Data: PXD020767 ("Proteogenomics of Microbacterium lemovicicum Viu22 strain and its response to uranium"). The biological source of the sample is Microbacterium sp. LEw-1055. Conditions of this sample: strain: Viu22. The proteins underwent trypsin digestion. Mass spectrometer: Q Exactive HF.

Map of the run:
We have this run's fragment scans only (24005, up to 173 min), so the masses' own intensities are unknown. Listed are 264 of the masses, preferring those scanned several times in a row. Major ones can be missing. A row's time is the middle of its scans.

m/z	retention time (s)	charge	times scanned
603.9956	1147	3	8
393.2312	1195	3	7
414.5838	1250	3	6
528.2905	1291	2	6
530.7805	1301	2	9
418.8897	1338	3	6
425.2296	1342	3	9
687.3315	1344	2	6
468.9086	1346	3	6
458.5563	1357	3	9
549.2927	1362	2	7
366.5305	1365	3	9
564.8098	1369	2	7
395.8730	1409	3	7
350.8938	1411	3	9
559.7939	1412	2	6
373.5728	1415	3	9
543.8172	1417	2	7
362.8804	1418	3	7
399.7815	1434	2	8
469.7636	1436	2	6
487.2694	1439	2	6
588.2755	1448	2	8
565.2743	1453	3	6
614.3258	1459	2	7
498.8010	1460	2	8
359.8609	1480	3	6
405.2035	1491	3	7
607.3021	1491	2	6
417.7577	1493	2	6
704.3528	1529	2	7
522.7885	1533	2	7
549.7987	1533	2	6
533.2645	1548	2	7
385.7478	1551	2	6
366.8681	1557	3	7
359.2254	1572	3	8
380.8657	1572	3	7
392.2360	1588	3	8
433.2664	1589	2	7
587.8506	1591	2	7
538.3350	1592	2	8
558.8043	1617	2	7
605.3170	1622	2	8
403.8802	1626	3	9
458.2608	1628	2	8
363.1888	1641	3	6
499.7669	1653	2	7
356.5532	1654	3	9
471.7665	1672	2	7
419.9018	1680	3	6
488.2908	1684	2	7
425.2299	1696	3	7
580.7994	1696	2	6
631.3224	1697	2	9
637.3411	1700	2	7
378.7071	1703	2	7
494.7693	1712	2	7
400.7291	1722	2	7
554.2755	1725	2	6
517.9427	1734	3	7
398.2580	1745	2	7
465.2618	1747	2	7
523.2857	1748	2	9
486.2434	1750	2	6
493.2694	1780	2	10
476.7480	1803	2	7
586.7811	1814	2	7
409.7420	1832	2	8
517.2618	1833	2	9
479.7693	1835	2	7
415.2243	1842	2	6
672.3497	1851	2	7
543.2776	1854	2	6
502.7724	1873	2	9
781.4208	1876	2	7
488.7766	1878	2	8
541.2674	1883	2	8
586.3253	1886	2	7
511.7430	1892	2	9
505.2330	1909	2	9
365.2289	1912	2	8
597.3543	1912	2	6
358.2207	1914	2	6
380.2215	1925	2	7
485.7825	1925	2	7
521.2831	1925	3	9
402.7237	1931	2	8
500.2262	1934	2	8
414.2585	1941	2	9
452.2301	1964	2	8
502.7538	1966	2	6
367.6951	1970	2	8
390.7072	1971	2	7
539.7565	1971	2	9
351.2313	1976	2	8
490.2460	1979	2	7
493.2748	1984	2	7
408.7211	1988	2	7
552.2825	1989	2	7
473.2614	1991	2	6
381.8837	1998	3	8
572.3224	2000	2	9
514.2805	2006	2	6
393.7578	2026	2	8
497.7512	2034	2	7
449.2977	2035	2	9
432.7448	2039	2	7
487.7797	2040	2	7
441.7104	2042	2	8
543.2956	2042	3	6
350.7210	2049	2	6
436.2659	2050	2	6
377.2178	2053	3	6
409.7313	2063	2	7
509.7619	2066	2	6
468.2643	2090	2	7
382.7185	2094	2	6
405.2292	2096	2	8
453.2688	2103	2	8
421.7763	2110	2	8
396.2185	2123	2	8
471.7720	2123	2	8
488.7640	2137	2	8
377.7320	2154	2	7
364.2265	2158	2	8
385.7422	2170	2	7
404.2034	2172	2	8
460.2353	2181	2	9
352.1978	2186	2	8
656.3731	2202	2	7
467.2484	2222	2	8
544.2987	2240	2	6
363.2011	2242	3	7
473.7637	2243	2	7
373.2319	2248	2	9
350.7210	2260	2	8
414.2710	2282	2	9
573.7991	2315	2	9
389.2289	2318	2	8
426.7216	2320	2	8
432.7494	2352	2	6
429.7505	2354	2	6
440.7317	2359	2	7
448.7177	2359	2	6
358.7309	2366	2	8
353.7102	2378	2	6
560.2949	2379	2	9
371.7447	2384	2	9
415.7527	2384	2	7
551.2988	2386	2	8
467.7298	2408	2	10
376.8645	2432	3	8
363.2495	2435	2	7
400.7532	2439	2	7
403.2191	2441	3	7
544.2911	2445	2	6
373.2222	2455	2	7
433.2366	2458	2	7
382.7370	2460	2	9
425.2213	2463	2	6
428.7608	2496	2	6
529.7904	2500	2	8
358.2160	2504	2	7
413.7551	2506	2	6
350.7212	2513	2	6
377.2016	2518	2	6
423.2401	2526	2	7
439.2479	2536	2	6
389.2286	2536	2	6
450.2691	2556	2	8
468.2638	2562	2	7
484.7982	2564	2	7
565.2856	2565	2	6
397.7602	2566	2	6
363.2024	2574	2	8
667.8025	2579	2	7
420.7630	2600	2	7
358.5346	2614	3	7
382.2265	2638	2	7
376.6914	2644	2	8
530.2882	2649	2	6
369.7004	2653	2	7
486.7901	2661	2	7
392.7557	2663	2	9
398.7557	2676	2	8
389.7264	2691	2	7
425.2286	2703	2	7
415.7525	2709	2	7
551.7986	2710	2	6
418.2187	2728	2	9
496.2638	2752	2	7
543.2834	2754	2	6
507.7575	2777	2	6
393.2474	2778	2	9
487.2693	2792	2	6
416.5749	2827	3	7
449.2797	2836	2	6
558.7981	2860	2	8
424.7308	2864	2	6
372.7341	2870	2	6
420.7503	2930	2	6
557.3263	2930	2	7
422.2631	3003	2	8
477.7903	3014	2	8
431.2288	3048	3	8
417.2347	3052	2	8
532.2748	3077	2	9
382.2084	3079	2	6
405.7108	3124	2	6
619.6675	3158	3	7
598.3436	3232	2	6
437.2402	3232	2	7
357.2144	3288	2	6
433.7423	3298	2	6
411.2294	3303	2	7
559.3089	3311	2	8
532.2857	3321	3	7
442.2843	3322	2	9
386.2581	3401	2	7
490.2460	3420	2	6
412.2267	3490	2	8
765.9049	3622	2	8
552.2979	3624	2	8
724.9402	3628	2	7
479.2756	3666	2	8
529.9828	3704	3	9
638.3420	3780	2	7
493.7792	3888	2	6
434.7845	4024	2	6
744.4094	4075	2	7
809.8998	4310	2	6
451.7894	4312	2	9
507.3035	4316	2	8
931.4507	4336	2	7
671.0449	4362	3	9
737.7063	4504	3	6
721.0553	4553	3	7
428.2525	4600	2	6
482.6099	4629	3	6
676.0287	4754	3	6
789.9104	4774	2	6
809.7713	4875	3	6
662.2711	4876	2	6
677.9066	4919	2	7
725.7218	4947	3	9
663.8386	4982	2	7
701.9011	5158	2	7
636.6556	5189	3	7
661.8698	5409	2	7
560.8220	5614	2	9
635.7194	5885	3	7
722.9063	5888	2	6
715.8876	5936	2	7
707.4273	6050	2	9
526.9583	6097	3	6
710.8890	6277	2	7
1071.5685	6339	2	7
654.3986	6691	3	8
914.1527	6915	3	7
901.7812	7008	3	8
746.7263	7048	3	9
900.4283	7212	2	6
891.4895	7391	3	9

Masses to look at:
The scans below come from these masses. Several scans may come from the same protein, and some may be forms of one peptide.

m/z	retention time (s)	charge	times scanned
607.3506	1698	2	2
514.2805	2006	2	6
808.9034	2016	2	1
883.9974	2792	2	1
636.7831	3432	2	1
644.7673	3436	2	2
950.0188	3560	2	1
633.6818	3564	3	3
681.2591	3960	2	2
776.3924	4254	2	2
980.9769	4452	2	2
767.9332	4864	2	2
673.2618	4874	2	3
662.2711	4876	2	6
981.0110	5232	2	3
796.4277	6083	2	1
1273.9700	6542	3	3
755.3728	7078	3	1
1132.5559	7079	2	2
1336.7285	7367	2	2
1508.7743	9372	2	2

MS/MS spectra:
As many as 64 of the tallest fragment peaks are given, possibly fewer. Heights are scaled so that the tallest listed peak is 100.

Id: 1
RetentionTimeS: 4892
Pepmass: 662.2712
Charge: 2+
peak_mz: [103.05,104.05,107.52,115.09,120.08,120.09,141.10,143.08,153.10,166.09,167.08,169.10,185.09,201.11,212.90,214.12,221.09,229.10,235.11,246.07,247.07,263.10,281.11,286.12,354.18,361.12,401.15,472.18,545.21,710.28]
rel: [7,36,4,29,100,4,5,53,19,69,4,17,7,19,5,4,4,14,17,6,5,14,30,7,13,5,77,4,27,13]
Fragment matches:
y1: 166.09
y2: 281.11
y7: 710.28
b2: 143.08
b3: 214.12
y2-H2O: 263.10
a2: 115.09
internal AP-CO: 141.10
internal PS-H2O: 167.08
internal AP: 169.10
internal PS: 185.09
internal PM-CO: 201.11
internal PM: 229.10
internal MD: 247.07
internal PMG: 286.12
internal GGMD: 361.12
internal PMGD: 401.15
internal PSGGMD: 545.21
imm. M: 104.05
imm. F: 120.08
Putative peptide: AAAPMGDPSGGMDF
Conf.: probable
Source protein: a variant or close relative of Chaperonin GroEL (groEL, A0A147FBV7, Microbacterium testaceum)

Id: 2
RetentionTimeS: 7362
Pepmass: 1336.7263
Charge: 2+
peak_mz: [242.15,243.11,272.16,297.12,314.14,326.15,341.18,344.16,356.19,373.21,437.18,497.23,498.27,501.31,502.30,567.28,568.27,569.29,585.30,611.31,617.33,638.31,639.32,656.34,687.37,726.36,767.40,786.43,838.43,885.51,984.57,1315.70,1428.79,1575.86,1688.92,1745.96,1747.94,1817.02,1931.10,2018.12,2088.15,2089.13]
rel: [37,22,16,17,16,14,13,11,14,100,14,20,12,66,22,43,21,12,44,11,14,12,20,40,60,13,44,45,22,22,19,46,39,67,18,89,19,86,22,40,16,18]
Fragment matches:
y3: 373.21
y4: 501.31
y6: 687.37
y7: 786.43
y8: 885.51
y9: 984.57
y12: 1315.70
y13: 1428.79
y14: 1575.86
y15: 1688.92
y16: 1745.96
y17: 1817.02
y20: 2088.15
b3: 272.16
b6: 585.30
b7: 656.34
b5-NH3: 497.23
b6-H2O: 567.28
b6-NH3: 568.27
b7-H2O: 638.31
b7-NH3: 639.32
b9-H2O: 838.43
internal LQ: 242.15
internal QN: 243.11
internal QNA: 314.14
internal DKP: 341.18
internal NAAS: 344.16
internal LQN: 356.19
Putative peptide: SALQNAASIAGLFLTTEVVVADKPEK
Conf.: confident
Source protein: a variant or close relative of Chaperonin GroEL (groEL, A0A147FBV7, Microbacterium testaceum)

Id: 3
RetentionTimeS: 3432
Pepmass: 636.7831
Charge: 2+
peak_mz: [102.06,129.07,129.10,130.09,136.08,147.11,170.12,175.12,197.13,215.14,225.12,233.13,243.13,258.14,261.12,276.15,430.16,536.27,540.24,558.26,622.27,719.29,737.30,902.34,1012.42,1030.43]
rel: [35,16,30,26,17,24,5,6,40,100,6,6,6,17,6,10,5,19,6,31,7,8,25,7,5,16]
Fragment matches:
y1: 147.11
y2: 276.15
y4: 536.27
y8: 1030.43
b2: 243.13
b5: 622.27
b6: 737.30
y1-H2O: 129.10
y1-NH3: 130.09
y2-H2O: 258.14
y8-H2O: 1012.42
b2-H2O: 225.12
b6-H2O: 719.29
a1: 102.06
a2: 215.14
internal PY-CO: 233.13
internal PY: 261.12
imm. Y: 136.08
Putative peptide: EIELDDPYEK + a sodium ion in place of a proton (+21.982 Da) (site open)
Conf.: probable
Source protein: Chaperonin GroEL (groEL, A0A147FBV7, Microbacterium testaceum)

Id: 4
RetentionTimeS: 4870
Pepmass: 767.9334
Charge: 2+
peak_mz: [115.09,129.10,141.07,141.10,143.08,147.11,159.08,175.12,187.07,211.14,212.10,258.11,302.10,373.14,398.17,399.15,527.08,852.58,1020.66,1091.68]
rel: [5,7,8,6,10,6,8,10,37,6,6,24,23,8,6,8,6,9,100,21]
Fragment matches:
y1: 175.12
y8: 852.58
y10: 1020.66
y11: 1091.68
b2: 187.07
b3: 302.10
b4: 373.14
a2: 159.08
internal AA-CO: 115.09
internal AA: 143.08
internal PL: 211.14
internal DAA: 258.11
Putative peptide: GEDAAAPAPLVAVVVR
Conf.: probable

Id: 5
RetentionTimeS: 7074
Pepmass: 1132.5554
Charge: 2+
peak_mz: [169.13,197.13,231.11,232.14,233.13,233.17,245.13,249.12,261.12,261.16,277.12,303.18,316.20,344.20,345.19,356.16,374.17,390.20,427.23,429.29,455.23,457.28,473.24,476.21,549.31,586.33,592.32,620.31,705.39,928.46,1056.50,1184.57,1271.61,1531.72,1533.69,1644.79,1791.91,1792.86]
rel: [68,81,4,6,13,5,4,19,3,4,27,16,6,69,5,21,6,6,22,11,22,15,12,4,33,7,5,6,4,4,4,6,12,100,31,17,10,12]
Fragment matches:
y2: 232.14
y3: 303.18
y5: 549.31
y8: 928.46
y9: 1056.50
y10: 1184.57
y11: 1271.61
y13: 1531.72
y14: 1644.79
b2: 277.12
b3: 374.17
b4: 473.24
b5: 620.31
b3-H2O: 356.16
b4-H2O: 455.23
a2: 249.12
internal PV-CO: 169.13
internal PV: 197.13
internal PY-CO: 233.13
internal FL-CO: 233.17
internal FP: 245.13
internal PY: 261.12
internal FL: 261.16
internal FPV: 344.20
internal PVFL: 457.28
internal PYSQ: 476.21
Putative peptide: EFPVFLPYSQQTYDFVAGR
Conf.: confident

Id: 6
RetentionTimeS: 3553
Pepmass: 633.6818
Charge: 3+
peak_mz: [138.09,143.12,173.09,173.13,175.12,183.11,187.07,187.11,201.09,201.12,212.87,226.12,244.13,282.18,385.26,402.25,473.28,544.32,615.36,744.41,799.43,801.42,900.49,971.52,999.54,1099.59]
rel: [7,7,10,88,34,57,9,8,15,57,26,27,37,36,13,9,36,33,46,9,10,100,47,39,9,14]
Fragment matches:
y1: 175.12
y3: 402.25
y4: 473.28
y5: 544.32
y6: 615.36
y7: 744.41
y8: 801.42
y9: 900.49
y10: 971.52
y11: 1099.59
b2: 201.12
b10: 999.54
b2-H2O: 183.11
b3-H2O: 282.18
a2: 173.13
internal EA-CO: 173.09
internal GE: 187.07
internal VS: 187.11
internal EA: 201.09
internal DK: 244.13
Putative peptide: VTVSGIDKQAVGEAAANIR
Conf.: confident

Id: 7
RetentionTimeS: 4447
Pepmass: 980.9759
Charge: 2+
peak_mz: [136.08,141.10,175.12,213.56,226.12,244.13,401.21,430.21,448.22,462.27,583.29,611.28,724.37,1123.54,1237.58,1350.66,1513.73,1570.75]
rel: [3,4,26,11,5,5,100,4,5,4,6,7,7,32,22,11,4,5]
Fragment matches:
y1: 175.12
y3: 401.21
y9: 1123.54
y10: 1237.58
y11: 1350.66
y12: 1513.73
y13: 1570.75
b4: 448.22
b5: 611.28
b6: 724.37
b4-H2O: 430.21
a5: 583.29
internal DK: 244.13
internal KGYI: 462.27
imm. Y: 136.08
Putative peptide: FDKGYINPYFVTDPER
Conf.: possible
Other possibilities: FDKGYLNPYFVTDPER (possible)
Source protein: Chaperonin GroEL (groEL, A0A147FBV7, Microbacterium testaceum)

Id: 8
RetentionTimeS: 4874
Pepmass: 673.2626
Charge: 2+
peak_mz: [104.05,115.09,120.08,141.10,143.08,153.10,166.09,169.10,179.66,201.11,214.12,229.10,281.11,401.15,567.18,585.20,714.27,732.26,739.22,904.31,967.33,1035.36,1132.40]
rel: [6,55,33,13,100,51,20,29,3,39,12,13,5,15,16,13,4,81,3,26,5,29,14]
Fragment matches:
y1: 166.09
y7: 732.26
y9: 904.31
y10: 1035.36
y11: 1132.40
b2: 143.08
b3: 214.12
a2: 115.09
internal AP-CO: 141.10
internal AP: 169.10
internal PM-CO: 201.11
internal PM: 229.10
internal PMGD: 401.15
internal PSGGMD(na): 567.18
imm. M: 104.05
imm. F: 120.08
Putative peptide: AAAPMGDPSGGMDF plus a sodium ion in place of a proton (+21.982 Da), site not determined
Conf.: possible
Source protein: a variant or close relative of Chaperonin GroEL (groEL, A0A147FBV7, Microbacterium testaceum), if the peptide is right

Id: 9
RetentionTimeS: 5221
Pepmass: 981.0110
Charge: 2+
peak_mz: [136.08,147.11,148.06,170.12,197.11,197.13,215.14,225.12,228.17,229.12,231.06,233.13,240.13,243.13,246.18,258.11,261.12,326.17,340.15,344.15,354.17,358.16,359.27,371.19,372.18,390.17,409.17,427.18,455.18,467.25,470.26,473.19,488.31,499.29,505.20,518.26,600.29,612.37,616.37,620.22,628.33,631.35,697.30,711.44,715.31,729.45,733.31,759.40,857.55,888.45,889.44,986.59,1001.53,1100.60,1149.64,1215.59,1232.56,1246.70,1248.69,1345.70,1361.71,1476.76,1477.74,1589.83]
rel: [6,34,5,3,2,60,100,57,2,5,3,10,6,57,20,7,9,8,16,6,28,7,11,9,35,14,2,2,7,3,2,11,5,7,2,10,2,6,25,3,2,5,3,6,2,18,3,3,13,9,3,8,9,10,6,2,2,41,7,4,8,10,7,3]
Fragment matches:
y1: 147.11
y2: 246.18
y3: 359.27
y4: 488.31
y6: 616.37
y7: 729.45
y8: 857.55
y9: 986.59
y10: 1149.64
y11: 1246.70
y12: 1361.71
y13: 1476.76
y14: 1589.83
b2: 243.13
b3: 372.18
b5: 600.29
b6: 715.31
b10: 1232.56
y2-H2O: 228.17
y7-H2O: 711.44
b2-H2O: 225.12
b3-H2O: 354.17
b4-H2O: 467.25
b6-H2O: 697.30
a2: 215.14
internal LD: 229.12
internal DD: 231.06
internal PY-CO: 233.13
internal GAE: 258.11
internal PY: 261.12
internal ELD-H2O: 340.15
internal LDD: 344.15
internal ELD: 358.16
internal IGAE: 371.19
internal PYE: 390.17
internal ELDD: 473.19
internal DPYE: 505.20
internal PYEK: 518.26
internal PYEKI: 631.35
imm. Y: 136.08
Putative peptide: EIELDDPYEKIGAELVK
Conf.: confident
Source protein: Chaperonin GroEL (groEL, A0A147FBV7, Microbacterium testaceum)

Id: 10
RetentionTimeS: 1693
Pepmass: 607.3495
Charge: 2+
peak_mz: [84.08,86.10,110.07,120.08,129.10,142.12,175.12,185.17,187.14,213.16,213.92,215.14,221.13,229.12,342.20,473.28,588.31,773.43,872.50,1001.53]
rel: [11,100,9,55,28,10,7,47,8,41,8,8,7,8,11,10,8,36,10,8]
Fragment matches:
y1: 175.12
y5: 473.28
y6: 588.31
y8: 773.43
y9: 872.50
y10: 1001.53
b2: 213.16
b3: 342.20
a2: 185.17
internal VE: 229.12
imm. K-NH3: 84.08
imm. L/I: 86.10
Putative peptide: LVEVGKDVAAGR
Conf.: confident

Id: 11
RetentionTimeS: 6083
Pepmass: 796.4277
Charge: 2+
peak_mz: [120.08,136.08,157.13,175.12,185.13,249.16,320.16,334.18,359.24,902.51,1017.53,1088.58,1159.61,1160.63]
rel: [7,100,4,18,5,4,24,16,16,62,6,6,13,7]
Fragment matches:
y1: 175.12
y3: 359.24
y8: 902.51
y9: 1017.53
y10: 1088.58
y11: 1159.61
b3: 320.16
internal LA-CO: 157.13
internal LA: 185.13
internal GYL: 334.18
imm. F: 120.08
imm. Y: 136.08
Putative peptide: VGYLAADPAFIDALR
Conf.: confident
Source protein: Histidinol-phosphate transaminase (NMQ05_06555, A0ACD4B9I5, Microbacterium maritypicum)

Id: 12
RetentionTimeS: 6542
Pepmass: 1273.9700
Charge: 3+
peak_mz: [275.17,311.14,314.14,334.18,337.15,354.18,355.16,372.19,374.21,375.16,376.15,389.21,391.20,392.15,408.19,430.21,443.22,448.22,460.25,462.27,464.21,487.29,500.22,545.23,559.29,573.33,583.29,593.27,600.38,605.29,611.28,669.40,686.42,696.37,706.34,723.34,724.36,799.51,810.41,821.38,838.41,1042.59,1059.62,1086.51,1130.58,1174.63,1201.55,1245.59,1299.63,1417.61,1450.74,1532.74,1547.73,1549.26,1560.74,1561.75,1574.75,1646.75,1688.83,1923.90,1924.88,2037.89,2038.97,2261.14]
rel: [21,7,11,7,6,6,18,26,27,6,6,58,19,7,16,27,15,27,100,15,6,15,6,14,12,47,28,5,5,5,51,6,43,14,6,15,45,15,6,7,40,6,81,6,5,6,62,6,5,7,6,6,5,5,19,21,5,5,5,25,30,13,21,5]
Fragment matches:
y2: 275.17
y3: 389.21
y4: 460.25
y5: 573.33
y6: 686.42
y7: 799.51
y9: 1059.62
y10: 1174.63
y12: 1450.74
y19^2: 1130.58
b3: 391.20
b4: 448.22
b5: 611.28
b6: 724.36
b7: 838.41
b10: 1245.59
b13: 1560.74
y3-NH3: 372.19
y4-NH3: 443.22
y6-NH3: 669.40
y9-NH3: 1042.59
b4-H2O: 430.21
b5-H2O: 593.27
b6-NH3^2: 354.18
b7-NH3: 821.38
a5: 583.29
a6: 696.37
a13: 1532.74
internal YF: 311.14
internal ANQ: 314.14
internal GYI: 334.18
internal PYI: 374.21
internal NPY: 375.16
internal DPY: 376.15
internal FED: 392.15
internal PYF: 408.19
internal DKGY: 464.21
internal PYIL: 487.29
internal PYILI: 600.38
internal PYFVTD: 723.34
b13 iso1: 1561.75
Putative peptide: FDKGYINPYFVTDPERQEAVFEDPYILIANQK
Conf.: possible
Other possibilities: FDKGYLNPYFVTDPERQEAVFEDPYILIANQK (possible)
Source protein: Chaperonin GroEL (groEL, A0A147FBV7, Microbacterium testaceum)

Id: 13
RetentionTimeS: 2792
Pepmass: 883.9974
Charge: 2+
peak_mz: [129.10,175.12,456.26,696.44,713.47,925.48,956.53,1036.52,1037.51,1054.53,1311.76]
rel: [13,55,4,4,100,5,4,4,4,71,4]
Fragment matches:
y1: 175.12
y6: 713.47
b4: 456.26
b11: 1054.53
y6-NH3: 696.44
b11-H2O: 1036.52
b11-NH3: 1037.51
Putative peptide: EGLRNVAAGADPISLKR
Conf.: possible
Source protein: a variant or close relative of Chaperonin GroEL (groEL, A0A147FBV7, Microbacterium testaceum), if the peptide is right

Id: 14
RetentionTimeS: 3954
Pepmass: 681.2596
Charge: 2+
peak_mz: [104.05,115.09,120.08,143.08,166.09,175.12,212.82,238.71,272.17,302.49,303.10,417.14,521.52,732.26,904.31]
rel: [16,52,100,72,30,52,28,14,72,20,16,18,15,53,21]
Fragment matches:
y1: 166.09
y2: 303.10
y7: 732.26
y9: 904.31
b2: 143.08
a2: 115.09
internal PM(ox)GD: 417.14
imm. M: 104.05
imm. F: 120.08
Putative peptide: AAAPM(ox)GDPSGGMDF with a sodium ion in place of a proton (+21.982 Da) (unlocalised)
Conf.: unlikely
Source protein: a variant or close relative of Chaperonin GroEL (groEL, A0A147FBV7, Microbacterium testaceum), if the peptide is right

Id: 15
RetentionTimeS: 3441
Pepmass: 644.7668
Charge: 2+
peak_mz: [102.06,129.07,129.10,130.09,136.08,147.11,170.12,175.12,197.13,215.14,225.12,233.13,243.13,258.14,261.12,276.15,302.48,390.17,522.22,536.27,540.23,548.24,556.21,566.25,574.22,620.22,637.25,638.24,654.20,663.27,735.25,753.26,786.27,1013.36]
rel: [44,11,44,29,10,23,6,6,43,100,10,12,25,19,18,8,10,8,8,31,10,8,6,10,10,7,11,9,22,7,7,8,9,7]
Relative to scan 3, this peptide measures about 15.97 Da heavier. Shared peaks include scan 3's b2, y1, y2 and y4. Moved by the same mass: scan 3's b5 to 638.24, b6 to 753.26.
Fragment matches:
y1: 147.11
y2: 276.15
y4: 536.27
b2: 243.13
b5: 638.24
b6: 753.26
b8: 1013.36
y1-H2O: 129.10
y1-NH3: 130.09
y2-H2O: 258.14
b2-H2O: 225.12
b5-H2O: 620.22
b6-H2O: 735.25
a1: 102.06
a2: 215.14
internal PY-CO: 233.13
internal PY: 261.12
internal PYE: 390.17
imm. Y: 136.08
Putative peptide: EIELDDPYEK with a calcium ion in place of two protons (+37.947 Da) (unlocalised)
Conf.: probable
Source protein: Chaperonin GroEL (groEL, A0A147FBV7, Microbacterium testaceum)

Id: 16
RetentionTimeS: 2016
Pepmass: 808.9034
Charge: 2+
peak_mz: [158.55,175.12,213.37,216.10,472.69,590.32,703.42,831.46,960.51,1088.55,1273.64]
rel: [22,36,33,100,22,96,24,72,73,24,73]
Fragment matches:
y1: 175.12
y6: 590.32
y7: 703.42
y8: 831.46
y9: 960.51
y10: 1088.55
y12: 1273.64
b2: 216.10
Putative peptide: SQQGQQEQLGSSLAR
Conf.: confident

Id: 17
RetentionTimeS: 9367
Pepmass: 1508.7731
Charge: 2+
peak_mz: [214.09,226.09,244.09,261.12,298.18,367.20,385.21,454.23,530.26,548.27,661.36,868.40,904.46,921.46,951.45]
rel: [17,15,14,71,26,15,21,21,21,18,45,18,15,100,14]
Fragment matches:
y2: 261.12
y8: 921.46
b3: 298.18
y2-NH3: 244.09
y8-NH3: 904.46
internal PVTS: 385.21
internal PDLQ: 454.23
internal PVTSY: 548.27
internal PVTSYL: 661.36
Putative peptide: ISPDLQGELDTISAGIIDGSIPVTSYLNQ
Conf.: possible

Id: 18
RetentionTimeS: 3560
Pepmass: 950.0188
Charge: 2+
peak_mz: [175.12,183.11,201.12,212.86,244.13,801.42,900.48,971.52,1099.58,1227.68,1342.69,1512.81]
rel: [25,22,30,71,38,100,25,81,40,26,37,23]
The same neutral mass as scan 6, in a different charge state and at about the same time. The peaks in common include that scan's b2, y1, y8, y9, y10 and y11.
Fragment matches:
y1: 175.12
y8: 801.42
y9: 900.48
y10: 971.52
y11: 1099.58
y12: 1227.68
y13: 1342.69
y15: 1512.81
b2: 201.12
b2-H2O: 183.11
internal DK: 244.13
Putative peptide: VTVSGIDKQAVGEAAANIR
Conf.: confident

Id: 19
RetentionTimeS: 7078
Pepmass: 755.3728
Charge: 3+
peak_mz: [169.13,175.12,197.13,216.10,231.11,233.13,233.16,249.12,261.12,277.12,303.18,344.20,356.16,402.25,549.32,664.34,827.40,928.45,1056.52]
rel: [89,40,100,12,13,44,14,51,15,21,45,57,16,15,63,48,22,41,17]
Same neutral mass as scan 5, in a different charge state and at about the same time. Shared peaks include that scan's b2, y3, y5, y8 and y9.
Fragment matches:
y1: 175.12
y3: 303.18
y4: 402.25
y5: 549.32
y6: 664.34
y7: 827.40
y8: 928.45
y9: 1056.52
b2: 277.12
b3-H2O: 356.16
a2: 249.12
internal PV-CO: 169.13
internal PV: 197.13
internal SQ: 216.10
internal PY-CO: 233.13
internal PY: 261.12
internal FPV: 344.20
Putative peptide: EFPVFLPYSQQTYDFVAGR
Conf.: confident

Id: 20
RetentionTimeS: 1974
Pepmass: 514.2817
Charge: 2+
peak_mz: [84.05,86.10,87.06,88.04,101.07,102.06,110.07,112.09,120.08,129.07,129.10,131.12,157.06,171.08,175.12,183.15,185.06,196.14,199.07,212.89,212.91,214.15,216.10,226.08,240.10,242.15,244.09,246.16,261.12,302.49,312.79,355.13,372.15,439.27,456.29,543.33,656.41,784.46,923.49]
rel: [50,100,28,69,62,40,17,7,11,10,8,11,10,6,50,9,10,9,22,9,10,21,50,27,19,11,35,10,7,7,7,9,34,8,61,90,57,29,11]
Fragment matches:
y1: 175.12
y2: 246.16
y4: 456.29
y5: 543.33
y6: 656.41
y7: 784.46
b2: 244.09
b3: 372.15
y4-NH3: 439.27
b2-H2O: 226.08
b3-NH3: 355.13
a1: 87.06
a2: 216.10
internal QL-CO: 214.15
internal QL: 242.15
imm. E-H2O: 84.05
imm. L/I: 86.10
imm. Q: 101.07
imm. E: 102.06
imm. R-NH3: 112.09
Putative peptide: NEQLSPIAR
Conf.: confident

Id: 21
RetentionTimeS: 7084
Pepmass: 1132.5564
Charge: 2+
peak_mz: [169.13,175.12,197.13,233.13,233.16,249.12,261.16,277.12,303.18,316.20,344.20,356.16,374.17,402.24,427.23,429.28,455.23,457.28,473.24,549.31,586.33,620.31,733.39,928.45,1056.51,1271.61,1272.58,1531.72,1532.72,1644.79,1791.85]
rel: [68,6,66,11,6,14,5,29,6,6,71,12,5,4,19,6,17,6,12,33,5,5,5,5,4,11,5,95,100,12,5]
Same neutral mass as scan 19, in a different charge state and at about the same time. Recurring here: that scan's b2, y1, y3, y4, y5, y8 and y9.
Fragment matches:
y1: 175.12
y3: 303.18
y4: 402.24
y5: 549.31
y8: 928.45
y9: 1056.51
y11: 1271.61
y13: 1531.72
y14: 1644.79
y15: 1791.85
b2: 277.12
b3: 374.17
b4: 473.24
b5: 620.31
b6: 733.39
b3-H2O: 356.16
b4-H2O: 455.23
a2: 249.12
internal PV-CO: 169.13
internal PV: 197.13
internal FL-CO: 233.16
internal FL: 261.16
internal FPV: 344.20
internal PVFL: 457.28
y13 iso1: 1532.72
Putative peptide: EFPVFLPYSQQTYDFVAGR
Conf.: confident

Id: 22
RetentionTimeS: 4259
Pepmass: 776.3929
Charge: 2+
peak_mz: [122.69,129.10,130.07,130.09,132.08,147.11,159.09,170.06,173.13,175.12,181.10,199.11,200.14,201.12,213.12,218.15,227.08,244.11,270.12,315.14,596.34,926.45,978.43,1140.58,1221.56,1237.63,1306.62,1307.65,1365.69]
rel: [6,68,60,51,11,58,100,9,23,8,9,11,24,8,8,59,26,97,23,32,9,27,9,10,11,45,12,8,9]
Fragment matches:
y1: 147.11
y2: 218.15
y9: 926.45
y11: 1140.58
y12: 1237.63
y14: 1365.69
b2: 244.11
b3: 315.14
b9: 978.43
b12: 1221.56
y1-H2O: 129.10
y1-NH3: 130.09
y2-H2O: 200.14
y2-NH3: 201.12
internal PT-H2O: 181.10
internal PT: 199.11
imm. W: 159.09
Putative peptide: WGAPTITNDGVSIAK with a sodium ion in place of a proton (+21.982 Da) (unlocalised)
Conf.: probable
Source protein: Chaperonin GroEL (groEL, A0A147FBV7, Microbacterium testaceum)

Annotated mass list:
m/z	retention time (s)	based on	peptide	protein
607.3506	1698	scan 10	LVEVGKDVAAGR	-
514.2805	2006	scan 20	NEQLSPIAR	-
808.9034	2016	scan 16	SQQGQQEQLGSSLAR	-
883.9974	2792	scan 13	EGLRNVAAGADPISLKR (uncertain)	a variant or close relative of groEL, if the peptide is right
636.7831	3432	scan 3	EIELDDPYEK plus a sodium ion in place of a proton (+21.982 Da), site not determined	groEL
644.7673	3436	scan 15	EIELDDPYEK and a calcium ion in place of two protons (+37.947 Da), position not fixed by the fragments	groEL
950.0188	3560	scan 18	VTVSGIDKQAVGEAAANIR	-
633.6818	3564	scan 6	VTVSGIDKQAVGEAAANIR	-
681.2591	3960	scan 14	AAAPM(ox)GDPSGGMDF with a sodium ion in place of a proton (+21.982 Da) (unlocalised) (only a guess)	a variant or close relative of groEL, if the peptide is right
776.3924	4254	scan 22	WGAPTITNDGVSIAK with a sodium ion in place of a proton (+21.982 Da); the site is not settled	groEL
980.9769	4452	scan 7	FDKGYINPYFVTDPER (I or L uncertain)	groEL
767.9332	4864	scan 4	GEDAAAPAPLVAVVVR	-
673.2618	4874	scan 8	AAAPMGDPSGGMDF, carrying a sodium ion in place of a proton (+21.982 Da) at an undetermined site (only a guess)	a variant or close relative of groEL, if the peptide is right
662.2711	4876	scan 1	AAAPMGDPSGGMDF	a variant or close relative of groEL
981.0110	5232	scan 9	EIELDDPYEKIGAELVK	groEL
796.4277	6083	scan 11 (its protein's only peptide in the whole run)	VGYLAADPAFIDALR	Histidinol-phosphate transaminase (A0ACD4B9I5) (rests on one peptide)
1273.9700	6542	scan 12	FDKGYINPYFVTDPERQEAVFEDPYILIANQK (I or L uncertain)	groEL
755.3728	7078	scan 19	EFPVFLPYSQQTYDFVAGR	-
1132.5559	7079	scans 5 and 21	EFPVFLPYSQQTYDFVAGR	-
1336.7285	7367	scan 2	SALQNAASIAGLFLTTEVVVADKPEK	a variant or close relative of groEL
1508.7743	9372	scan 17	ISPDLQGELDTISAGIIDGSIPVTSYLNQ (uncertain)	-

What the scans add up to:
- Scans 1, 2, 3, 7, 9, 12, 15 and 22: 7 peptides of Chaperonin GroEL (groEL, A0A147FBV7, Microbacterium testaceum) or of its close relatives. Scans 8, 13 and 14 may belong here too.